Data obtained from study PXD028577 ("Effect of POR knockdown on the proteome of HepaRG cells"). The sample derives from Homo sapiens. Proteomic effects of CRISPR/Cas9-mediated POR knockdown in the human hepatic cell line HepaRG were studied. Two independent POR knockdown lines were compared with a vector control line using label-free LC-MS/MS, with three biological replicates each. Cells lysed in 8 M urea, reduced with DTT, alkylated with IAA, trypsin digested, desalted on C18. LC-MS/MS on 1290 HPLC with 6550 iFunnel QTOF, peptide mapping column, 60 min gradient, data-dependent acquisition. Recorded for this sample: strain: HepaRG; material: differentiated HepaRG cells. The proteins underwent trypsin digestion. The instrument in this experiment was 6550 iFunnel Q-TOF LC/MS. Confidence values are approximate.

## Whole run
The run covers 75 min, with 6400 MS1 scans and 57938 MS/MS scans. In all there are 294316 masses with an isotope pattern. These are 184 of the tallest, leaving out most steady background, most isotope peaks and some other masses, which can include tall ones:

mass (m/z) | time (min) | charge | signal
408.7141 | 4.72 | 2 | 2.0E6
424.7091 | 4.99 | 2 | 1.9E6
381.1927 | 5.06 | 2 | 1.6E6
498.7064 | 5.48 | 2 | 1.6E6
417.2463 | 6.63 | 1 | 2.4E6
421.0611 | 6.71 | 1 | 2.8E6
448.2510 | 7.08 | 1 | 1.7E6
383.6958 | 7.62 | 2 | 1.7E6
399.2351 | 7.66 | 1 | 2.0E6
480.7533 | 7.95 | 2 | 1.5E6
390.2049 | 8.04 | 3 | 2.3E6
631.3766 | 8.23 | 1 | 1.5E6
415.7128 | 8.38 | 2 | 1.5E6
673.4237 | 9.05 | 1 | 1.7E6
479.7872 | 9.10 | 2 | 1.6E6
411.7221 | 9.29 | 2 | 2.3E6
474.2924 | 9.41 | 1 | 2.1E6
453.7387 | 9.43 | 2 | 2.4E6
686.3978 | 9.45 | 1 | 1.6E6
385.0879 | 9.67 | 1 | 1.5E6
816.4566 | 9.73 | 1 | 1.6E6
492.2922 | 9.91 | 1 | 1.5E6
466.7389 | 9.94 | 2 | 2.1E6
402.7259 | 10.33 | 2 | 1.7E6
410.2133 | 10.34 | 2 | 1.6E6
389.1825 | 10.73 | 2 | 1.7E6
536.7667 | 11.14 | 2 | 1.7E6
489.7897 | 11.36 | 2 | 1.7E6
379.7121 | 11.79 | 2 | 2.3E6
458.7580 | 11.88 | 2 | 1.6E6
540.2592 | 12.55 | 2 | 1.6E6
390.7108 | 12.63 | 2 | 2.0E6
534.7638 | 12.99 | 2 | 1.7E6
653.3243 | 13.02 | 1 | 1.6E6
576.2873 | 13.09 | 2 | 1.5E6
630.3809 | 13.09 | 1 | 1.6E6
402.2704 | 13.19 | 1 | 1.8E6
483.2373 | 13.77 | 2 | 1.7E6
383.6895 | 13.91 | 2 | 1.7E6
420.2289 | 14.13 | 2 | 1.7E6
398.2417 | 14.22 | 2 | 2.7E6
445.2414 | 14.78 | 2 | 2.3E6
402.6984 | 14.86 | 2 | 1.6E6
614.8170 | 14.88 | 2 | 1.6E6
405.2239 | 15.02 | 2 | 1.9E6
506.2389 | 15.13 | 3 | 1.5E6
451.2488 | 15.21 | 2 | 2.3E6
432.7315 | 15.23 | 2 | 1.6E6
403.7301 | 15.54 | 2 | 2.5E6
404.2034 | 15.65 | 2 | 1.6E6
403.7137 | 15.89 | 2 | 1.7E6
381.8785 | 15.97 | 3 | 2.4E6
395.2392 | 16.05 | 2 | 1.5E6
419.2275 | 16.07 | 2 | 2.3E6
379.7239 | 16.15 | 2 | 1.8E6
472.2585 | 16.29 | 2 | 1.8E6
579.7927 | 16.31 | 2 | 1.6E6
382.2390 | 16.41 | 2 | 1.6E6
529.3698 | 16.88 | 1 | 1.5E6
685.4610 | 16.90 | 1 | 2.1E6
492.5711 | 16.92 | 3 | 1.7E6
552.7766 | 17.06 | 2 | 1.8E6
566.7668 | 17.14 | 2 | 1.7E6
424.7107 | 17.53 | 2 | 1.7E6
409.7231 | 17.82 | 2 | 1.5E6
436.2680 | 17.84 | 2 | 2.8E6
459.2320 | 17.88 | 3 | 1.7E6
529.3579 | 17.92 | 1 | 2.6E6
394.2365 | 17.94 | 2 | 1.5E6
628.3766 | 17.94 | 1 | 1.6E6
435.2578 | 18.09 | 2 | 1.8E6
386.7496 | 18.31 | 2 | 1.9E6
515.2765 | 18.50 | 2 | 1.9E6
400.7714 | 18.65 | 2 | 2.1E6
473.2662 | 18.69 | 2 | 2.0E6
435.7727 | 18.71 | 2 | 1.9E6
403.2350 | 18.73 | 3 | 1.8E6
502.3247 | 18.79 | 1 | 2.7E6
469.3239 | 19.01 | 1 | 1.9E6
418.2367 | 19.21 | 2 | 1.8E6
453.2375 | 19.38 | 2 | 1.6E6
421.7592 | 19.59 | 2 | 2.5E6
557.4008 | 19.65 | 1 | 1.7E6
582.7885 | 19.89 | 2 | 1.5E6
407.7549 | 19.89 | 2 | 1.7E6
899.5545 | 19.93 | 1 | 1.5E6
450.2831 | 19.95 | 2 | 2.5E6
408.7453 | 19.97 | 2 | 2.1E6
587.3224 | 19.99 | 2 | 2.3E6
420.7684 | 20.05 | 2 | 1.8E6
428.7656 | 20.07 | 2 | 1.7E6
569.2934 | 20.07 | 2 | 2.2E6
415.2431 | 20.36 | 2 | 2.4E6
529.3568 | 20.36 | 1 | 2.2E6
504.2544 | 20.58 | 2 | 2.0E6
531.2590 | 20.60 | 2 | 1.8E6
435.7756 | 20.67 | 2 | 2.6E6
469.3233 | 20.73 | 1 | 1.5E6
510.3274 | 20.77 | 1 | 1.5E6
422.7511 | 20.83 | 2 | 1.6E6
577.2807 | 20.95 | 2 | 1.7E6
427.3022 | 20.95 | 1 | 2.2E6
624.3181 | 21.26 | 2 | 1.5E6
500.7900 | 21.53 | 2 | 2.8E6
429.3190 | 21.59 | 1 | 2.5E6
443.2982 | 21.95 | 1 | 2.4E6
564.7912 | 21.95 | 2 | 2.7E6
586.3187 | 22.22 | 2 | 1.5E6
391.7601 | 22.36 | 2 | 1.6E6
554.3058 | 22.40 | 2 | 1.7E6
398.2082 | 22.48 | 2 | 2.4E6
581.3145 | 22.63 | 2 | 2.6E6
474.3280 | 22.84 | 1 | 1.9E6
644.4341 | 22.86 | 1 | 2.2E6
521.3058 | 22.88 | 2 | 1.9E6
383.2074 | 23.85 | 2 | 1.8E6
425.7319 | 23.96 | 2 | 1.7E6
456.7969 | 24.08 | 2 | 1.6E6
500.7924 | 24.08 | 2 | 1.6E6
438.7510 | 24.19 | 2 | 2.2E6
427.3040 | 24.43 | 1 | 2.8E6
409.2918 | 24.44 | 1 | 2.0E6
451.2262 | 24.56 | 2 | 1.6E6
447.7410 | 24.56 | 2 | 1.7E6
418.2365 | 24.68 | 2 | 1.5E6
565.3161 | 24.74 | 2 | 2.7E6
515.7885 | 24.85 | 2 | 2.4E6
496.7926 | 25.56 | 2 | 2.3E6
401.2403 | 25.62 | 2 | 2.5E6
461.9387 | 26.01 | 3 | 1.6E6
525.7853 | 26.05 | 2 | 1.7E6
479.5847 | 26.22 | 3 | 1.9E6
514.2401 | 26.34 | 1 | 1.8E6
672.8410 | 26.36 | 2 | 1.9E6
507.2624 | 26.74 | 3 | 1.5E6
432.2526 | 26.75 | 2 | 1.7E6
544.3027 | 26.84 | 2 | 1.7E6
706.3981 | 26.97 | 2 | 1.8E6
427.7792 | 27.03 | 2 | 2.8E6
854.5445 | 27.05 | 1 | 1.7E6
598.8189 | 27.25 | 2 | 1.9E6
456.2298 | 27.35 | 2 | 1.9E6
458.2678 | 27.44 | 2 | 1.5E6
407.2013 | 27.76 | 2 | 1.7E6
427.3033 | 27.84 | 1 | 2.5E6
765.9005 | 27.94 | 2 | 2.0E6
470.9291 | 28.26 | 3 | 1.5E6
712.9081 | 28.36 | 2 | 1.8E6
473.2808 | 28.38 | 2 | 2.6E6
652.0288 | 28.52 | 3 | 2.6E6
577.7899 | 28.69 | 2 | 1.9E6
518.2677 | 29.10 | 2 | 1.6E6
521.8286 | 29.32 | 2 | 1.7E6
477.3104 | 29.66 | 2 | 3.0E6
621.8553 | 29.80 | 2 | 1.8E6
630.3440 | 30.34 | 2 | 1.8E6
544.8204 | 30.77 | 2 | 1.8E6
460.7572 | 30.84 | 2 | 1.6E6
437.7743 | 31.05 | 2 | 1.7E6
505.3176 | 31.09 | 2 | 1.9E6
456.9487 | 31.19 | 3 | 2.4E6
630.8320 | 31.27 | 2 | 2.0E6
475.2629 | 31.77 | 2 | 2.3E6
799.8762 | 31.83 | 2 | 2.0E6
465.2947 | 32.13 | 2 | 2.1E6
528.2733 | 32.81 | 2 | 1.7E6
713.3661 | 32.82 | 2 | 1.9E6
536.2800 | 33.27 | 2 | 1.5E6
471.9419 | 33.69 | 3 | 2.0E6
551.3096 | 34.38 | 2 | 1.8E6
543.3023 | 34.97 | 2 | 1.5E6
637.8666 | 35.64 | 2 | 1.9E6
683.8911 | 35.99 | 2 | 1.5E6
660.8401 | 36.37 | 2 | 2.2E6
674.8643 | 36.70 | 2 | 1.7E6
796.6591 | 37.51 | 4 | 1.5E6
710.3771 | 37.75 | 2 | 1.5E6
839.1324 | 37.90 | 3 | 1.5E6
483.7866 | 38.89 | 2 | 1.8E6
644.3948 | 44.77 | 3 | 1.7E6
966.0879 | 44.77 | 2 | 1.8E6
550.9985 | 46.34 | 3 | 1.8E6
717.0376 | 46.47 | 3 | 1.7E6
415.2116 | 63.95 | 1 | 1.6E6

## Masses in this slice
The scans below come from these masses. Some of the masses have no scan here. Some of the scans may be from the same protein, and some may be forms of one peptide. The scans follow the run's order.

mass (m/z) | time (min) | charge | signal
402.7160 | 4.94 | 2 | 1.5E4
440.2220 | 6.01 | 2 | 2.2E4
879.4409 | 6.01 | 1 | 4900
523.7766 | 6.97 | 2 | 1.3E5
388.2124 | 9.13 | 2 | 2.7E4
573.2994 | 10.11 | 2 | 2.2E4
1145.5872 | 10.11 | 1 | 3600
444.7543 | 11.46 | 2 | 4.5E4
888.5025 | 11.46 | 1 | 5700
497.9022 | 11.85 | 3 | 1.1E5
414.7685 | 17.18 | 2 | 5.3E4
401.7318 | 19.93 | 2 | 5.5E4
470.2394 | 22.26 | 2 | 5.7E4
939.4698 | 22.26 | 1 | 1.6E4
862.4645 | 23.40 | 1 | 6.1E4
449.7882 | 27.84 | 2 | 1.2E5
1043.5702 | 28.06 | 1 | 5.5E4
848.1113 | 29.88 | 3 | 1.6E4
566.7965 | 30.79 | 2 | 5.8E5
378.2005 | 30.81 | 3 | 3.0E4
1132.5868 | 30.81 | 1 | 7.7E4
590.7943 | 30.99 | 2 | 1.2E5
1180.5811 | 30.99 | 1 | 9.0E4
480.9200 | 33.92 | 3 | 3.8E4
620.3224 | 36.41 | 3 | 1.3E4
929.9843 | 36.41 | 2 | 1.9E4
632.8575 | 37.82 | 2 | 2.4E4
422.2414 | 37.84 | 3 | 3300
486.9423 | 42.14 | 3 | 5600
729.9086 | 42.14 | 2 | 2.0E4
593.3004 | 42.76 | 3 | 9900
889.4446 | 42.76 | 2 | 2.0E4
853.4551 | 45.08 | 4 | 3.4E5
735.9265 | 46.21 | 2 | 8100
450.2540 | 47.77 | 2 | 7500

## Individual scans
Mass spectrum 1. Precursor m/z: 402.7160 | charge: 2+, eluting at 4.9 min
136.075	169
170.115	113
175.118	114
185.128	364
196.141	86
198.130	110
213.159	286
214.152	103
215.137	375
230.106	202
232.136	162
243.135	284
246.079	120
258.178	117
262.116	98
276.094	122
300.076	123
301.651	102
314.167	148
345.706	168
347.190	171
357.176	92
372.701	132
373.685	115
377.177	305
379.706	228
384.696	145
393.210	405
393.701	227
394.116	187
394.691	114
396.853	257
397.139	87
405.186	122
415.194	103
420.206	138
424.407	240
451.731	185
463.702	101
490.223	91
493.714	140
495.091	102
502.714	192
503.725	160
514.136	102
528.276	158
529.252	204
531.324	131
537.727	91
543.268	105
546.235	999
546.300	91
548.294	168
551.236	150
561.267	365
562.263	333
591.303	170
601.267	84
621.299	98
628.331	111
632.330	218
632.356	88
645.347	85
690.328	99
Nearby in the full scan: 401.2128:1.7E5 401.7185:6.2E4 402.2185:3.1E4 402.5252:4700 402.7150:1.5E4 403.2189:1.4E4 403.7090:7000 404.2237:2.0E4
Identified fragments: 175.118 y(1) | 215.137 b(2) | 377.177 y(3) | 393.701 p-H2O++ | 543.268 b(5)
Leading candidate: TIVNDSR
Match confidence: unlikely
Competing matches: -

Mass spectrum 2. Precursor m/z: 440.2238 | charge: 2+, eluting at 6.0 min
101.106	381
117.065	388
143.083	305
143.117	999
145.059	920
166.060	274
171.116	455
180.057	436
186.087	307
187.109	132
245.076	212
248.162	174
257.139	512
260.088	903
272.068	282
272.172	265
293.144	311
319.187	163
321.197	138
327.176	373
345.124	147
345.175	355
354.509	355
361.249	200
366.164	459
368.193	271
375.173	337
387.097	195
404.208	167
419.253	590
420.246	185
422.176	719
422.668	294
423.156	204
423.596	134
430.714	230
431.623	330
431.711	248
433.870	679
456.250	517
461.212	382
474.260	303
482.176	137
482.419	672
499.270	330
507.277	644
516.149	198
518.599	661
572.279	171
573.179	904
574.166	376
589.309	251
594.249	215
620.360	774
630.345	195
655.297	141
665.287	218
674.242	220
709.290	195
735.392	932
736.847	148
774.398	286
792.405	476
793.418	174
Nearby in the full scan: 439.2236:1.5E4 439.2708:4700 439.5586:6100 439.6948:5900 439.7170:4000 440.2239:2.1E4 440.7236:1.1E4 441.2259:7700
Identified fragments: 101.106 immonium K | 117.065 a(2) | 145.059 b(2) | 248.162 y(2) | 260.088 b(3) | 368.193 y(7)++ | 420.246 y(4) | 431.711 p-NH3++ | 507.277 y(5) | 620.360 y(6) | 735.392 y(7) | 774.398 y(8)-H2O | 792.405 y(8)
Leading candidate: SGDLSTATK
Match confidence: confident
Competing matches: -

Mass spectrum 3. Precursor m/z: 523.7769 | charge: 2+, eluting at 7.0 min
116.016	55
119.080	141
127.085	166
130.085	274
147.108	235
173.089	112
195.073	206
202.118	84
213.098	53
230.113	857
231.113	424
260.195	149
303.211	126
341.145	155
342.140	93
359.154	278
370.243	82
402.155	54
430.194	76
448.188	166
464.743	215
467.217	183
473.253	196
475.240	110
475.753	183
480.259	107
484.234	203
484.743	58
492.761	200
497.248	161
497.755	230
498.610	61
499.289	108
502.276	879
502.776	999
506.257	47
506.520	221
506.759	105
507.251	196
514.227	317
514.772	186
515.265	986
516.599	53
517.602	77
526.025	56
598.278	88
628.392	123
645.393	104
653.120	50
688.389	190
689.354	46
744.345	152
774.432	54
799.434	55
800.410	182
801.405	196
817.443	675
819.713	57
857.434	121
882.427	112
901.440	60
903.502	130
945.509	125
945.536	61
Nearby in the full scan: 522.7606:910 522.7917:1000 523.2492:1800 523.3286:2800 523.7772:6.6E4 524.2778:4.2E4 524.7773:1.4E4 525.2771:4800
Identified fragments: 130.085 y(1)-NH3 | 202.118 a(2) | 230.113 b(2) | 260.195 y(2) | 341.145 b(3)-H2O | 359.154 b(3) | 370.243 y(3)-H2O | 430.194 internal EK[Carbamyl]E | 464.743 y(7)-NH3++ | 473.253 y(7)++ | 499.289 y(4)-H2O | 514.772 p-H2O++ | 515.265 p-NH3++ | 688.389 y(5) | 799.434 y(6)-H2O | 800.410 y(6)-NH3 | 817.443 y(6) | 882.427 b(7)-H2O | 945.509 y(7)
Leading candidate: TQEK[Carbamyl]EQIK
Match confidence: likely
Competing matches: TQEKEQIK[Carbamyl] (unlikely)

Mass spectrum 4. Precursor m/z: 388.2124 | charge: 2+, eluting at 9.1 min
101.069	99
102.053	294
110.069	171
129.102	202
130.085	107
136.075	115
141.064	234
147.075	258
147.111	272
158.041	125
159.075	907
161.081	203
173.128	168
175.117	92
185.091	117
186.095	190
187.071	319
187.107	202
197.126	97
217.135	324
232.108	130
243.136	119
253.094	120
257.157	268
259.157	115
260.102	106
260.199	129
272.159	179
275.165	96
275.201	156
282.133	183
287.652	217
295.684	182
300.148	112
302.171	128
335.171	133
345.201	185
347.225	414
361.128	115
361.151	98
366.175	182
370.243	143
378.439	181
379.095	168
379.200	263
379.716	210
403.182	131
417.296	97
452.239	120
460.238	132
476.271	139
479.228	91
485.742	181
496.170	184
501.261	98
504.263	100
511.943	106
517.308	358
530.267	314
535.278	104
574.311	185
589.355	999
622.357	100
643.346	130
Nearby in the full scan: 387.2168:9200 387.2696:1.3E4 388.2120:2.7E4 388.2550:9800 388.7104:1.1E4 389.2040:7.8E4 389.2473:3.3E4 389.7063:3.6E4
Identified fragments: 129.102 y(1)-H2O | 130.085 y(1)-NH3 | 147.111 y(1) | 159.075 a(2) | 187.071 b(2) | 272.159 a(3) | 347.225 y(3) | 476.271 y(4) | 589.355 y(5)
Leading candidate: GEIETVK
Match confidence: probable
Competing matches: ADIDLTK (unlikely)

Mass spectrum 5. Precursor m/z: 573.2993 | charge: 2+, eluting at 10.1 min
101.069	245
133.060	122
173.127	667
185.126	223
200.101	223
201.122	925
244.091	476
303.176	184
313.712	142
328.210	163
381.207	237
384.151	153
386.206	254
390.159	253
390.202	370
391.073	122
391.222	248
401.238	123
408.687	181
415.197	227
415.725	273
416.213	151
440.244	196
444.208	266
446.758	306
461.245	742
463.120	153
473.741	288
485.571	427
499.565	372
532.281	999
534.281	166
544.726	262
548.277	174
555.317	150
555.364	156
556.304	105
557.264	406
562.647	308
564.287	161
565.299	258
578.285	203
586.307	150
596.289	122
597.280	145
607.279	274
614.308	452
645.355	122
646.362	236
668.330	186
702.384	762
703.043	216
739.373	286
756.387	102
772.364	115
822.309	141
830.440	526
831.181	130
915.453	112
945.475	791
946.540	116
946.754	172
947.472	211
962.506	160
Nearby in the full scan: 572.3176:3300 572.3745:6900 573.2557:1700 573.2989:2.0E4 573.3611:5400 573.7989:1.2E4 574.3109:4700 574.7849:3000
Identified fragments: 101.069 immonium Q | 173.127 a(2) | 185.126 internal IA | 201.122 b(2) | 244.091 internal DQ | 303.176 y(2) | 390.202 y(3) | 415.725 y(8)++ | 416.213 a(4) | 444.208 b(4) | 461.245 y(4) | 532.281 y(5) | 564.287 p-H2O++ | 596.289 b(6)-H2O | 597.280 b(6)-NH3 | 614.308 b(6) | 645.355 y(6) | 668.330 b(7)-NH3 | 702.384 y(7) | 756.387 b(8) | 830.440 y(8) | 945.475 y(9)
Leading candidate: TVDQGIAASQR
Match confidence: confident
Competing matches: -

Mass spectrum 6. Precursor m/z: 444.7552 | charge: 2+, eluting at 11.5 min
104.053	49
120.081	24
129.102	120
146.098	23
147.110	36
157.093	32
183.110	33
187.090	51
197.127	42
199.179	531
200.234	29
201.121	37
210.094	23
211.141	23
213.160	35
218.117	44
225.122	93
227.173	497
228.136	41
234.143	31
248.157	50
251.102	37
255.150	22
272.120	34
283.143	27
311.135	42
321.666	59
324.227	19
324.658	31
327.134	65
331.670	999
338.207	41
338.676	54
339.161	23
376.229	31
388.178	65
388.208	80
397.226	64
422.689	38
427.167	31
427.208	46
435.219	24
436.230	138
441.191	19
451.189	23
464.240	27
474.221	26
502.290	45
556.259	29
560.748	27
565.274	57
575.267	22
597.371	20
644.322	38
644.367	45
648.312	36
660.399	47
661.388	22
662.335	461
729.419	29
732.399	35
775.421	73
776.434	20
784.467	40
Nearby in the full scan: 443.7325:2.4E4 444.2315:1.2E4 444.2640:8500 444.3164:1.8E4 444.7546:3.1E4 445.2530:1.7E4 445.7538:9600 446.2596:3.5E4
Identified fragments: 129.102 y(1)-H2O | 147.110 y(1) | 199.179 a(2) | 211.141 internal LP | 227.173 b(2) | 248.157 y(2) | 283.143 y(5)++ | 324.227 b(3) | 331.670 y(6)++ | 388.208 y(7)++ | 464.240 y(4) | 565.274 y(5) | 644.322 y(6)-H2O | 662.335 y(6) | 775.421 y(7)
Leading candidate: ILPTSETK
Match confidence: confident
Competing matches: -

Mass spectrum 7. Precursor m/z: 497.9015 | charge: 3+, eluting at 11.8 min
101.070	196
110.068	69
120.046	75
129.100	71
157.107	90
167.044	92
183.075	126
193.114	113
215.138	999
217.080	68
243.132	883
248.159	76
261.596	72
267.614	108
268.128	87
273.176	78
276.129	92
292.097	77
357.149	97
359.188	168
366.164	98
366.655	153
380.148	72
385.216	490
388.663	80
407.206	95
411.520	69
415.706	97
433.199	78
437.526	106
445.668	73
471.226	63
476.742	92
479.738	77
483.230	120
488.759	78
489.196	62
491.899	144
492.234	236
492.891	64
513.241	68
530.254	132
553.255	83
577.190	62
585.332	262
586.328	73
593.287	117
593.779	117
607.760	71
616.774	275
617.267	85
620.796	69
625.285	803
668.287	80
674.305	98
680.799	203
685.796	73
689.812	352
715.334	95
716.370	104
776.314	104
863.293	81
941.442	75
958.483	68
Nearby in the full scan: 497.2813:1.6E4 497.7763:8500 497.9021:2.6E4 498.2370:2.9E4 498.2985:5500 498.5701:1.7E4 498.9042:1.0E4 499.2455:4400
Identified fragments: 101.070 immonium Q | 110.068 immonium H | 129.100 y(1)-H2O | 193.114 y(3)++ | 215.138 a(2) | 217.080 internal ES | 243.132 b(2) | 248.159 y(2) | 385.216 y(3) | 415.706 y(7)++ | 471.226 y(8)-NH3++ | 479.738 y(8)++ | 491.899 p-H2O+++ | 492.234 p-NH3+++ | 553.255 y(9)++ | 585.332 y(5) | 593.287 y(11)-CH4SO++ | 616.774 y(11)-NH3++ | 625.285 y(11)++ | 680.799 y(12)-H2O++ | 689.812 y(12)++ | 716.370 y(6) | 776.314 b(7) | 941.442 y(8)-NH3 | 958.483 y(8)
Leading candidate: LESGM[Oxidation]QNMSIHTK
Match confidence: confident
Competing matches: -

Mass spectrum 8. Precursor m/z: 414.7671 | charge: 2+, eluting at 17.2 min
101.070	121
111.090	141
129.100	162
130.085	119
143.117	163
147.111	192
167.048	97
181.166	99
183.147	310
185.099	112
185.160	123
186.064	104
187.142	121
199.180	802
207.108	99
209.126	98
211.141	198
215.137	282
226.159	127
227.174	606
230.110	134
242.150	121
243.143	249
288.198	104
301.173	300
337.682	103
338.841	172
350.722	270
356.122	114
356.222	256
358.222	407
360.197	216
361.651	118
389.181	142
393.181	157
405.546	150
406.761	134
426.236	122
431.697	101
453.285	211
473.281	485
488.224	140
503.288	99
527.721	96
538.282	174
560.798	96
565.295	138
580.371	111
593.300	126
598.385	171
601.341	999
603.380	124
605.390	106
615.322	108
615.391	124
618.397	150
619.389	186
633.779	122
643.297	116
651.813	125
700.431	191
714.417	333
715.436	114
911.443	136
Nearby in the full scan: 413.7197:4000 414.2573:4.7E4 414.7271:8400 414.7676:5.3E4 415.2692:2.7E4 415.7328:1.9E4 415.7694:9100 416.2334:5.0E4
Identified fragments: 129.100 y(1)-H2O | 130.085 y(1)-NH3 | 147.111 y(1) | 187.142 a(2) | 215.137 b(2) | 358.222 y(6)++ | 715.436 y(6)
Leading candidate: ITKKNPK
Match confidence: unlikely
Competing matches: KGGPLTKK (unlikely)

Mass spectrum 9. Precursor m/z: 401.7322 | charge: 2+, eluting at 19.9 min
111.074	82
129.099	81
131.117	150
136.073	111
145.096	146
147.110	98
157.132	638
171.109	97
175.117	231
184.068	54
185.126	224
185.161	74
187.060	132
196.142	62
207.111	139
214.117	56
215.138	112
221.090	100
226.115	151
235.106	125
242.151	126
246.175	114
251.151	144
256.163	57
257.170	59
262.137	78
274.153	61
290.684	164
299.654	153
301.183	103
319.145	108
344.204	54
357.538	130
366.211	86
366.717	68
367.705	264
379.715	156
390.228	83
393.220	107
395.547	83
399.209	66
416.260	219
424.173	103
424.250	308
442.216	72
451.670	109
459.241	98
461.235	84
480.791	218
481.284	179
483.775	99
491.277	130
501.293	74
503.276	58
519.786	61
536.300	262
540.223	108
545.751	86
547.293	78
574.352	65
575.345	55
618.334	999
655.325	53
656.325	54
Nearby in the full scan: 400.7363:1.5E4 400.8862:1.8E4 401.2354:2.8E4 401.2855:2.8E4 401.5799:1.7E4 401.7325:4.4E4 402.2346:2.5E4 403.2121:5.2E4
Identified fragments: 157.132 a(2) | 175.117 y(1) | 185.126 b(2) | 256.163 b(3) | 274.153 y(4)++ | 366.211 y(6)++ | 393.220 p-NH3++ | 416.260 y(3) | 547.293 y(4) | 618.334 y(5)
Leading candidate: ALAMLQR
Match confidence: confident
Competing matches: -

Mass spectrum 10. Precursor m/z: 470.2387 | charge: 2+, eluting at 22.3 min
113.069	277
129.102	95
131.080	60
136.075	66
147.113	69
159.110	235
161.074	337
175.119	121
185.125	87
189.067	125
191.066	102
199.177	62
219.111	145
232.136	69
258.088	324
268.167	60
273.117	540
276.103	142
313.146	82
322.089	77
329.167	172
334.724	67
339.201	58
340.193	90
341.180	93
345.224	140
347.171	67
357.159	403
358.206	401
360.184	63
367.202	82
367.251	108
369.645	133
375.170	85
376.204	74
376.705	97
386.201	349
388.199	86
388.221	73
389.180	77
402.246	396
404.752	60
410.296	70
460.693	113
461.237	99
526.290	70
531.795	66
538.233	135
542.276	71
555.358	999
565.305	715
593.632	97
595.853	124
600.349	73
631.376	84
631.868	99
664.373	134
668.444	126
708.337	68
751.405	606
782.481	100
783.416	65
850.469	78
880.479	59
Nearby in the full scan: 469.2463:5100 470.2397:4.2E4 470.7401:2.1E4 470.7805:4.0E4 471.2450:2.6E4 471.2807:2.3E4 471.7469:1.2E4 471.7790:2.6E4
Identified fragments: 136.075 immonium Y | 161.074 a(2) | 175.119 y(1) | 189.067 b(2) | 232.136 y(2) | 258.088 b(3)-H2O | 276.103 b(3) | 345.224 y(3) | 347.171 a(4) | 357.159 b(4)-H2O | 367.202 y(7)-H2O++ | 375.170 b(4) | 376.204 y(7)++ | 402.246 y(4) | 461.237 p-H2O++ | 538.233 b(5) | 565.305 y(5) | 664.373 y(6) | 708.337 b(7) | 751.405 y(7)
Leading candidate: GMSVYGLGR
Match confidence: confident
Competing matches: -

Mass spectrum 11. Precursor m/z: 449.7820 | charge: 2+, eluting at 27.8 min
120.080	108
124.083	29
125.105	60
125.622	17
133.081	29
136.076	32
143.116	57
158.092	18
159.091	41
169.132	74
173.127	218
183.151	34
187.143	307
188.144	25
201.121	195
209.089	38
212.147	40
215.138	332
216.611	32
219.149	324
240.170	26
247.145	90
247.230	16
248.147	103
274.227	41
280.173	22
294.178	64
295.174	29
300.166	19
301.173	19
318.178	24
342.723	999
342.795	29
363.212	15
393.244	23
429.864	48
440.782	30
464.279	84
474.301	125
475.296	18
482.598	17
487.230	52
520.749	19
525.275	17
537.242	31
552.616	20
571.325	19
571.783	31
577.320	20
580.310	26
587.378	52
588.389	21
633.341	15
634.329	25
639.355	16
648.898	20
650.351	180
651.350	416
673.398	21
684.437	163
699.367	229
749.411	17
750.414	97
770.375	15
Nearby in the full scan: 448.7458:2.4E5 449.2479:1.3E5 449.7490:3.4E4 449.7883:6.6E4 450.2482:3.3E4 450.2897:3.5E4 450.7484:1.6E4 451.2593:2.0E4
Identified fragments: 187.143 a(2) | 215.138 b(2) | 294.178 b(3)-H2O | 342.723 y(5)++ | 393.244 y(6)++ | 440.782 p-H2O++ | 587.378 y(4) | 684.437 y(5)
Leading candidate: LTPRRQK
Match confidence: likely
Competing matches: -

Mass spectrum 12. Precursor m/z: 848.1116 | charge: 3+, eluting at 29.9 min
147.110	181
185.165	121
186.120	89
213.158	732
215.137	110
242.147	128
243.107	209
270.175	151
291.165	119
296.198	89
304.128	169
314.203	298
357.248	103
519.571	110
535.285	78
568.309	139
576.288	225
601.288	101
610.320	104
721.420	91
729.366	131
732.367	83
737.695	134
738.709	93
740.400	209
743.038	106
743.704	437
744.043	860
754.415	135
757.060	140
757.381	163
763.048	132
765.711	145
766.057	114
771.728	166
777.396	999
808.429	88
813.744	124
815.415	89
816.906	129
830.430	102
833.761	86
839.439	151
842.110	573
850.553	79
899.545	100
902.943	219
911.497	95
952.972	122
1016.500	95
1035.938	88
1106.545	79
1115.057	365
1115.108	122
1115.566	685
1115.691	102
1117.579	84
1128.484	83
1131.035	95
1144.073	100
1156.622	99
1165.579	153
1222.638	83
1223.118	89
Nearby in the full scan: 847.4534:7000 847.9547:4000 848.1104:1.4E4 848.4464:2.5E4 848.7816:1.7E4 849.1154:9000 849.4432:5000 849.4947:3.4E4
Identified fragments: 147.110 y(1) | 185.165 a(2) | 213.158 b(2) | 291.165 y(3) | 296.198 b(3)-H2O | 314.203 b(3) | 576.288 y(6) | 721.420 b(7)-H2O | 743.704 y(20)+++ | 744.043 y(20)+++ 13C | 816.906 y(15)++ | 842.110 p-H2O+++ | 1106.545 y(20)-NH3++ | 1115.057 y(20)++ | 1115.566 y(20)++ 13C | 1117.579 b(20)-H2O++ | 1165.579 y(21)++
Leading candidate: VLTPTQVK[Carbamyl]NRPTSISWDGLDSGK
Match confidence: unlikely
Competing matches: -

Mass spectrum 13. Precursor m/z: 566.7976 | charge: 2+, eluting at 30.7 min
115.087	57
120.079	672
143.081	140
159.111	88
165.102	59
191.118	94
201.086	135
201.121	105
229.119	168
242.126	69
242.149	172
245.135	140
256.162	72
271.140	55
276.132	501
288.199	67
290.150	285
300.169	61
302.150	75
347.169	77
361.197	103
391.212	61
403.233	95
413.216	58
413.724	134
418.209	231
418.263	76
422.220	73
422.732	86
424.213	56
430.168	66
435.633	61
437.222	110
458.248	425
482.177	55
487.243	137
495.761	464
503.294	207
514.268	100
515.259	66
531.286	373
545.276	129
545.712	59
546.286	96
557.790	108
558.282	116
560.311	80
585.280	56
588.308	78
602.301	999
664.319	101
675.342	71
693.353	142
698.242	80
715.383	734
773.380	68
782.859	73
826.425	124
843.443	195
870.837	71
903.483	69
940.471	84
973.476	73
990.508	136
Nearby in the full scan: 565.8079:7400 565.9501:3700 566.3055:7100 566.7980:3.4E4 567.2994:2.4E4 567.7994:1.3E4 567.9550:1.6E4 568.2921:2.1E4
Identified fragments: 115.087 a(2) | 120.079 immonium F | 143.081 b(2) | 242.149 internal QL | 276.132 internal FQ | 290.150 b(3) | 347.169 internal AFQ | 361.197 y(2) | 413.216 y(7)-H2O++ | 418.209 b(4) | 422.220 y(7)++ | 458.248 y(3) | 487.243 y(8)-NH3++ | 495.761 y(8)++ | 503.294 a(5) | 514.268 b(5)-NH3 | 531.286 b(5) | 545.276 y(4) | 557.790 p-H2O++ | 558.282 p-NH3++ | 585.280 y(5)-NH3 | 588.308 b(6) | 602.301 y(5) | 675.342 b(7) | 715.383 y(6) | 826.425 y(7)-NH3 | 843.443 y(7) | 940.471 b(9)-H2O | 973.476 y(8)-NH3 | 990.508 y(8)
Leading candidate: AAFQLGSPWR
Match confidence: confident
Competing matches: -

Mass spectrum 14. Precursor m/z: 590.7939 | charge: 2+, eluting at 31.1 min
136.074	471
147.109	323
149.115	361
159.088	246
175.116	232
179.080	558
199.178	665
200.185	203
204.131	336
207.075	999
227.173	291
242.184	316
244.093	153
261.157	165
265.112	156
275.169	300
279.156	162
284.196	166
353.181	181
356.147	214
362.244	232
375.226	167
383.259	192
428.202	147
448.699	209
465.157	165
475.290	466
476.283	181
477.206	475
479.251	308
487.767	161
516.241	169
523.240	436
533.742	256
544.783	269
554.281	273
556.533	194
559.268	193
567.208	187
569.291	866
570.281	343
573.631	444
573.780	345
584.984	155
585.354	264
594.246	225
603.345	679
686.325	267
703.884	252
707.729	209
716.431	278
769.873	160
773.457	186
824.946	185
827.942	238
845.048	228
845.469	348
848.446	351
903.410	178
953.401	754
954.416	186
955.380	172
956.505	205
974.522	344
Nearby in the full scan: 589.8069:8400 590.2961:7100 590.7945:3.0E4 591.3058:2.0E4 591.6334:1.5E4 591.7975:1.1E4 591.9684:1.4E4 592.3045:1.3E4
Identified fragments: 136.074 immonium Y | 179.080 a(1) | 204.131 y(2) | 207.075 b(1) | 275.169 y(3) | 465.157 b(3) | 475.290 y(5) | 479.251 y(9)-NH3++ | 487.767 y(9)++ | 603.345 y(6) | 716.431 y(7) | 845.469 y(8) | 956.505 y(9)-H2O | 974.522 y(9)
Leading candidate: [Carbamyl]-YEELQSLAGK
Match confidence: probable
Competing matches: -

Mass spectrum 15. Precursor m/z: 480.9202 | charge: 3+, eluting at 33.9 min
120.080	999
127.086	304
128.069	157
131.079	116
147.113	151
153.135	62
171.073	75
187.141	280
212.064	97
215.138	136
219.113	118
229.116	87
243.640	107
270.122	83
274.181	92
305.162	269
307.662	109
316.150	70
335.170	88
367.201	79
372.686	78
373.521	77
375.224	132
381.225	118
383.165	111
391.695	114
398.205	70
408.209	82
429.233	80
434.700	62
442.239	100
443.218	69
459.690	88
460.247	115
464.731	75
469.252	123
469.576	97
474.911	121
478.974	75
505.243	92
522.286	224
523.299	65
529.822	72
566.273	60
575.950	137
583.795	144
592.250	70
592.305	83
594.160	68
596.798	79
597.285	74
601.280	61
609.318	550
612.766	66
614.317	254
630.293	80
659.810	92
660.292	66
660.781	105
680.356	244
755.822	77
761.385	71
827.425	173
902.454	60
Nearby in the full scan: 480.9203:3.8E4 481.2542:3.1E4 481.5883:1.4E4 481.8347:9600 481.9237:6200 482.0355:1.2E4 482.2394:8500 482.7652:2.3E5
Identified fragments: 120.080 immonium F | 147.113 y(1) | 187.141 a(2) | 215.138 b(2) | 229.116 internal ID | 305.162 y(5)++ | 307.662 b(5)++ | 372.686 b(6)-NH3++ | 375.224 y(3) | 408.209 b(7)-NH3++ | 443.218 b(4) | 474.911 p-H2O+++ | 522.286 y(4) | 592.305 y(5)-NH3 | 597.285 b(5)-NH3 | 609.318 y(5) | 614.317 b(5) | 680.356 y(6) | 761.385 b(6) | 827.425 y(7)
Leading candidate: TLNNK[Carbamyl]FASFIDK
Match confidence: likely
Competing matches: [Carbamyl]-TLNNKFASFIDK (unlikely)

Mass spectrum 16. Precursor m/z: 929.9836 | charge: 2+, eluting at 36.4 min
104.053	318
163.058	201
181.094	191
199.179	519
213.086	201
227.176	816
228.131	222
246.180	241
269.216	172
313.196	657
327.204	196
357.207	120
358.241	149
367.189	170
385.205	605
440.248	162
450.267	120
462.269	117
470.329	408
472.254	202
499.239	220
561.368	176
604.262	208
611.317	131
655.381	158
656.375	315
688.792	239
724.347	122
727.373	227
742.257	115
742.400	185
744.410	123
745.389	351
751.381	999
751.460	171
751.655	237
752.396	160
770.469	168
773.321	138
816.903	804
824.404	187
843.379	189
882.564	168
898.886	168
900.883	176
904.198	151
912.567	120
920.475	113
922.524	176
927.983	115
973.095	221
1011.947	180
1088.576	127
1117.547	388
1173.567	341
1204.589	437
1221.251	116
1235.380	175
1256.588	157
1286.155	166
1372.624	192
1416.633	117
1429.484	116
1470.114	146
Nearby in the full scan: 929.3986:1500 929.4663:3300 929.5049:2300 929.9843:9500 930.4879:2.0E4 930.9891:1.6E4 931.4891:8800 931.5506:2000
Identified fragments: 104.053 immonium M | 199.179 a(2) | 227.176 b(2) | 246.180 y(2) | 327.204 internal NIV | 385.205 internal PSLS | 655.381 b(6) | 751.381 y(14)++ | 816.903 y(15)++ | 922.524 b(9)-H2O | 1117.547 y(10) | 1204.589 y(11)
Leading candidate: ILMPSLSPTMEEGNIVK
Match confidence: probable
Competing matches: -

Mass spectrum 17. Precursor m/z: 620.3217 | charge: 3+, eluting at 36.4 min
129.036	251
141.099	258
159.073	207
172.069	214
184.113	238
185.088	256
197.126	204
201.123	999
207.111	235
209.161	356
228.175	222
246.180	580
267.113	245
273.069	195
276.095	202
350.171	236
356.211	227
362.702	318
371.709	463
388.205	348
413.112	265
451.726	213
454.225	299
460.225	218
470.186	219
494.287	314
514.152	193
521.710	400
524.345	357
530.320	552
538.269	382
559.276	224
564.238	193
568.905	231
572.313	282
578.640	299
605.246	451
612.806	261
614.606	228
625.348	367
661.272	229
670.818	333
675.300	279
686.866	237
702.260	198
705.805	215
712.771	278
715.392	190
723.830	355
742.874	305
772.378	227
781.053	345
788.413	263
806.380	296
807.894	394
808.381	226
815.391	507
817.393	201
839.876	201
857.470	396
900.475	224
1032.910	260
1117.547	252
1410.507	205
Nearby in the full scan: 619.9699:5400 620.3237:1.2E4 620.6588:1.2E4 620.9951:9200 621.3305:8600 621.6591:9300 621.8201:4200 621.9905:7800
Identified fragments: 209.161 b(2)-H2O | 246.180 y(2) | 451.726 y(8)-NH3++ | 460.225 y(8)++ | 530.320 y(5) | 559.276 y(10)++ | 742.874 y(14)-NH3++ | 788.413 y(7) | 807.894 y(15)-H2O++ | 808.381 y(15)-NH3++ | 1117.547 y(10)
Leading candidate: ILMPSLSPTMEEGNIVK
Match confidence: probable
Competing matches: -

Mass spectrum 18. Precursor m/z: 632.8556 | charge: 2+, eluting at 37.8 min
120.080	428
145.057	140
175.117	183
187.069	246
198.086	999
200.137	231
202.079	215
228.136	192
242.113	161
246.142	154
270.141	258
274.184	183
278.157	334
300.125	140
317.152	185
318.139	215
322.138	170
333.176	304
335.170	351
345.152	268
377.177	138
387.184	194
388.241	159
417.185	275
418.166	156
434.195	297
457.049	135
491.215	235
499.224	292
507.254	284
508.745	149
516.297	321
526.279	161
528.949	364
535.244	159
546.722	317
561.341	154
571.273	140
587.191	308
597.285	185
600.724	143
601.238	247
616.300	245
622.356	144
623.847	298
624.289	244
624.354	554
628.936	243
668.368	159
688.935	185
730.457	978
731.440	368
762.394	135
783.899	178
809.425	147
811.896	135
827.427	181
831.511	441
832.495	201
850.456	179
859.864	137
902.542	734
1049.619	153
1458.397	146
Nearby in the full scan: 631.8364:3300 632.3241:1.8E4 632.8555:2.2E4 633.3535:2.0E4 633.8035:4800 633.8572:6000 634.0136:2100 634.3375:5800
Identified fragments: 120.080 immonium F | 145.057 b(2) | 175.117 y(1) | 198.086 b(3)-H2O | 270.141 internal ATP | 274.184 y(2) | 345.152 b(4)-H2O | 377.177 internal SAFA | 434.195 b(5) | 507.254 a(6) | 516.297 y(9)-H2O++ | 535.244 b(6) | 623.847 p-H2O++ | 624.354 p-NH3++ | 730.457 y(6) | 831.511 y(7) | 902.542 y(8) | 1049.619 y(9)
Leading candidate: GSAFATPFLVVR
Match confidence: confident
Competing matches: -

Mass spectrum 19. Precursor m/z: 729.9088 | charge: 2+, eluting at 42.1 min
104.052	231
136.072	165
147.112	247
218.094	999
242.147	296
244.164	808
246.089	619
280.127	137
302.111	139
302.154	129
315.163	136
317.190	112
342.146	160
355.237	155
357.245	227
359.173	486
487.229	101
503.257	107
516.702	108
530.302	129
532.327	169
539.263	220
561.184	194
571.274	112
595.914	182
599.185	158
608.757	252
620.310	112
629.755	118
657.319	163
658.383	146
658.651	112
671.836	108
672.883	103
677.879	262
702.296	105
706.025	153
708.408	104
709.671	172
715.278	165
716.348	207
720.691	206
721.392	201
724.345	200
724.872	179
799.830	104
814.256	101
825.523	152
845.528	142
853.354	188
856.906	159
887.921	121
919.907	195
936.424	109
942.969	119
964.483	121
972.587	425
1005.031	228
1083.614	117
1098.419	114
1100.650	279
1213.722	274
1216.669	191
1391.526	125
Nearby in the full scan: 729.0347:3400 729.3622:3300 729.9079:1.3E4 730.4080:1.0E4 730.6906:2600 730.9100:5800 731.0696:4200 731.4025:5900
Identified fragments: 104.052 immonium M | 147.112 y(1) | 218.094 a(2) | 242.147 internal LQ | 244.164 y(2) | 246.089 b(2) | 342.146 b(3)-NH3 | 357.245 y(3) | 359.173 b(3) | 487.229 b(4) | 503.257 internal LQFN | 672.883 y(11)++ | 721.392 p-NH3++ | 825.523 y(7) | 972.587 y(8) | 1083.614 y(9)-NH3 | 1100.650 y(9) | 1213.722 y(10)
Leading candidate: NMLQFNLQILPK
Match confidence: confident
Competing matches: -

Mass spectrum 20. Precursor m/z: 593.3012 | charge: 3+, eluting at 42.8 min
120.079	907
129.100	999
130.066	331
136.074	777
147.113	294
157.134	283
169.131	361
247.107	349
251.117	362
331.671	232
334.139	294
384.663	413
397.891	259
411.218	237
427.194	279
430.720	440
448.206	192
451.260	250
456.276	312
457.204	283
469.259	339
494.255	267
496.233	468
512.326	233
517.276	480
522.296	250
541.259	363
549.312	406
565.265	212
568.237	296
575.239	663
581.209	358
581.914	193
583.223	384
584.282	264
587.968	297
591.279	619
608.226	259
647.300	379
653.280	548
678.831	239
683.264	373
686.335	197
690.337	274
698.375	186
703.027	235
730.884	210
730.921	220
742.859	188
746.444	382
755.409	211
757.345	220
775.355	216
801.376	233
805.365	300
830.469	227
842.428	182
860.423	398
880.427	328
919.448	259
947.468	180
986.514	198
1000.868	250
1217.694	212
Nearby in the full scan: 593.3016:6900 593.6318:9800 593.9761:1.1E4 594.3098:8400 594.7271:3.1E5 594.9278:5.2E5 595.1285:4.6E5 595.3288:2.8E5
Identified fragments: 136.074 immonium Y | 247.107 y(2) | 334.139 y(3) | 430.720 y(7)++ | 584.282 y(5) | 591.279 b(5) | 690.337 b(6) | 805.365 b(7) | 842.428 y(7)-H2O | 860.423 y(7)
Leading candidate: AQLDYVDLYLIHSPM
Match confidence: confident
Competing matches: -

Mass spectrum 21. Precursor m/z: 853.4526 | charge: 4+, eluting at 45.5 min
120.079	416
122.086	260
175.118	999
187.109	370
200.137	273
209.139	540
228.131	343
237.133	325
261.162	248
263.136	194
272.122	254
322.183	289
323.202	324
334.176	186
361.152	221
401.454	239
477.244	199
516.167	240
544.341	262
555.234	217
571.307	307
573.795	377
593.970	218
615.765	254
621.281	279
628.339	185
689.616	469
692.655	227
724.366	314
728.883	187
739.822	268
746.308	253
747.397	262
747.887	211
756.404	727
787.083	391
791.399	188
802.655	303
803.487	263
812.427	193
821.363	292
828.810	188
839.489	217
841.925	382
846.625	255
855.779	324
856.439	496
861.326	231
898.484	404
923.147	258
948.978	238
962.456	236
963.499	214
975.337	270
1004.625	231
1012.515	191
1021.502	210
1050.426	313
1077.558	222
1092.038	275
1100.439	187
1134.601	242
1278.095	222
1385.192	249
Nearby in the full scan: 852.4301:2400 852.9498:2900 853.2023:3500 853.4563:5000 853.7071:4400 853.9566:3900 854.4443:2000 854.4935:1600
Identified fragments: no ion series assigned
Leading candidate: not identified

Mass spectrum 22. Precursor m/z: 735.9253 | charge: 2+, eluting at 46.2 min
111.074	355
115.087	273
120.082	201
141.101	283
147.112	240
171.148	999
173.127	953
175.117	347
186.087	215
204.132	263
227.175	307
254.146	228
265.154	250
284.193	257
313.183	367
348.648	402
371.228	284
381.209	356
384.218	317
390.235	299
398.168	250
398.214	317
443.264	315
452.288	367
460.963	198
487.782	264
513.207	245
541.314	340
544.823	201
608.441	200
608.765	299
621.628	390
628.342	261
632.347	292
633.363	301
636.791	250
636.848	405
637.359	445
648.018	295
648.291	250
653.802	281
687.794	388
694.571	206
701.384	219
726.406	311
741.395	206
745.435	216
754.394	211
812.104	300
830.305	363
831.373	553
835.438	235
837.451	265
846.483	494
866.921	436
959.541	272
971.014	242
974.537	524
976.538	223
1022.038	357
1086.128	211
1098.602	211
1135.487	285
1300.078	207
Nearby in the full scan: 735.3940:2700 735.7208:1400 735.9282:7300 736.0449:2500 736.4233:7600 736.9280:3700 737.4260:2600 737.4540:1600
Identified fragments: 171.148 a(2) | 175.117 y(1) | 313.183 b(3) | 384.218 b(4) | 487.782 y(8)++ | 628.342 y(11)-NH3++ | 632.347 y(5) | 636.848 y(11)++ | 726.406 b(7) | 745.435 y(6) | 846.483 y(7) | 974.537 y(8)
Leading candidate: VVNALQTLC[Carbamidomethyl]ALIR
Match confidence: confident
Competing matches: -

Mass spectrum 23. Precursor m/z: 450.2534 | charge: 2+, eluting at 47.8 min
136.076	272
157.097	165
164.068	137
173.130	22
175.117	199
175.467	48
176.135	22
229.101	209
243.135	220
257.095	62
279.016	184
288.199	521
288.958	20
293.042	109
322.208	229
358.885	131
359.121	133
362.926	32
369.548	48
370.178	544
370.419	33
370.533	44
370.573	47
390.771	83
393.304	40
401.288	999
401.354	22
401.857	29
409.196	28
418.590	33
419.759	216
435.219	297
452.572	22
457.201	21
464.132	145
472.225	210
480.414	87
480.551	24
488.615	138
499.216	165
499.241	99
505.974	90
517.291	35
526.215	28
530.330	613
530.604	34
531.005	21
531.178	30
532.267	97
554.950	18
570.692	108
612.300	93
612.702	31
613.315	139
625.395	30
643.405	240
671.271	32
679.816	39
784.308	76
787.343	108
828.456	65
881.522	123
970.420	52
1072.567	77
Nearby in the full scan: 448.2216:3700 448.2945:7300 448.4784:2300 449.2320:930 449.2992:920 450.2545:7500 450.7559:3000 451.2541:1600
Identified fragments: 175.117 y(1) | 229.101 a(2) | 257.095 b(2) | 288.199 y(2) | 322.208 y(5)++ | 370.178 b(3) | 401.288 y(3) | 499.216 b(4) | 530.330 y(4) | 612.300 b(5) | 625.395 y(5)-H2O | 643.405 y(5)
Leading candidate: C[Pyro-carbamidomethyl]LLEILR
Match confidence: likely
Competing matches: -

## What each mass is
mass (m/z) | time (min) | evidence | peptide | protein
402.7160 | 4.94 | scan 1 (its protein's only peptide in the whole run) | TIVNDSR (only a guess) | MDM2, if the peptide is right (rests on one peptide)
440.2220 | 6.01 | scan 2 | SGDLSTATK | ABLIM3
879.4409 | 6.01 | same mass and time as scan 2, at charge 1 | SGDLSTATK | ABLIM3
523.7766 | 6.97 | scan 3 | TQEK[Carbamyl]EQIK (site uncertain) | KRT8 (or a close relative)
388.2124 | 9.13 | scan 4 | GEIETVK | LRPPRC
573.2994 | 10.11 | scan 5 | TVDQGIAASQR | GCKR
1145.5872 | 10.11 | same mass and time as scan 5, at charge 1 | TVDQGIAASQR | GCKR
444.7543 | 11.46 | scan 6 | ILPTSETK | SON
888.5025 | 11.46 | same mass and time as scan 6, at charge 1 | ILPTSETK | SON
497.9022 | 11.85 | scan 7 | LESGM[Oxidation]QNMSIHTK | KRT8 (or a close relative)
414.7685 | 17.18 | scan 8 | ITKKNPK (only a guess) | -
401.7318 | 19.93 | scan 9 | ALAMLQR | GCKR
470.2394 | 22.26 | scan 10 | GMSVYGLGR | CNN3
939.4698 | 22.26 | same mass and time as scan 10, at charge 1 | GMSVYGLGR | CNN3
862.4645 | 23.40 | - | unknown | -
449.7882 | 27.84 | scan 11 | LTPRRQK (uncertain) | P4HA2, if the peptide is right
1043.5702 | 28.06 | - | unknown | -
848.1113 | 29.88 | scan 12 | VLTPTQVK[Carbamyl]NRPTSISWDGLDSGK (only a guess) | PEBP1, if the peptide is right
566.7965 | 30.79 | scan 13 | AAFQLGSPWR | ALDH2
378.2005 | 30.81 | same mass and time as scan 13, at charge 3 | AAFQLGSPWR | ALDH2
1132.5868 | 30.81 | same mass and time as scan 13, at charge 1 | AAFQLGSPWR | ALDH2
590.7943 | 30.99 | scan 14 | [Carbamyl]-YEELQSLAGK | KRT8 (or a close relative)
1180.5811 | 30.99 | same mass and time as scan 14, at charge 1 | [Carbamyl]-YEELQSLAGK | KRT8 (or a close relative)
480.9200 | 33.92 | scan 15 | TLNNK[Carbamyl]FASFIDK (site uncertain) | KRT8 (or a close relative)
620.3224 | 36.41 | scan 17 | ILMPSLSPTMEEGNIVK | PDHX
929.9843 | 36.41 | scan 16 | ILMPSLSPTMEEGNIVK | PDHX
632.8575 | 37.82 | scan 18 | GSAFATPFLVVR | COX7C
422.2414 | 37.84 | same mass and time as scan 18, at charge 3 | GSAFATPFLVVR | COX7C
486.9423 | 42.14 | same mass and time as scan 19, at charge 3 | NMLQFNLQILPK | EIF3D
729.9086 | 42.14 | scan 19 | NMLQFNLQILPK | EIF3D
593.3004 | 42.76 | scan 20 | AQLDYVDLYLIHSPM | AKR1C3
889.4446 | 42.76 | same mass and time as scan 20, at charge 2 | AQLDYVDLYLIHSPM | AKR1C3
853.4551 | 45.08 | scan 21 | unknown | -
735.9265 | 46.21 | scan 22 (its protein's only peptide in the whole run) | VVNALQTLC[Carbamidomethyl]ALIR | ARMH3 (rests on one peptide)
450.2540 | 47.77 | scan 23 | C[Pyro-carbamidomethyl]LLEILR (uncertain) | GCKR, if the peptide is right

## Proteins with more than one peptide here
- Scans 3, 7, 14 and 15: 4 peptides of Keratin, type II cytoskeletal 8 (KRT8, P05787). These scans cover residues 89-108, 286-295 and 402-414 of its 483 residues. 1 of the peptides could also come from a close relative.
- Scans 5 and 9: 2 peptides of Glucokinase regulatory protein (GCKR, Q14397). These scans cover residues 280-290 and 519-525 of its 625 residues. Scan 23 may belong here too.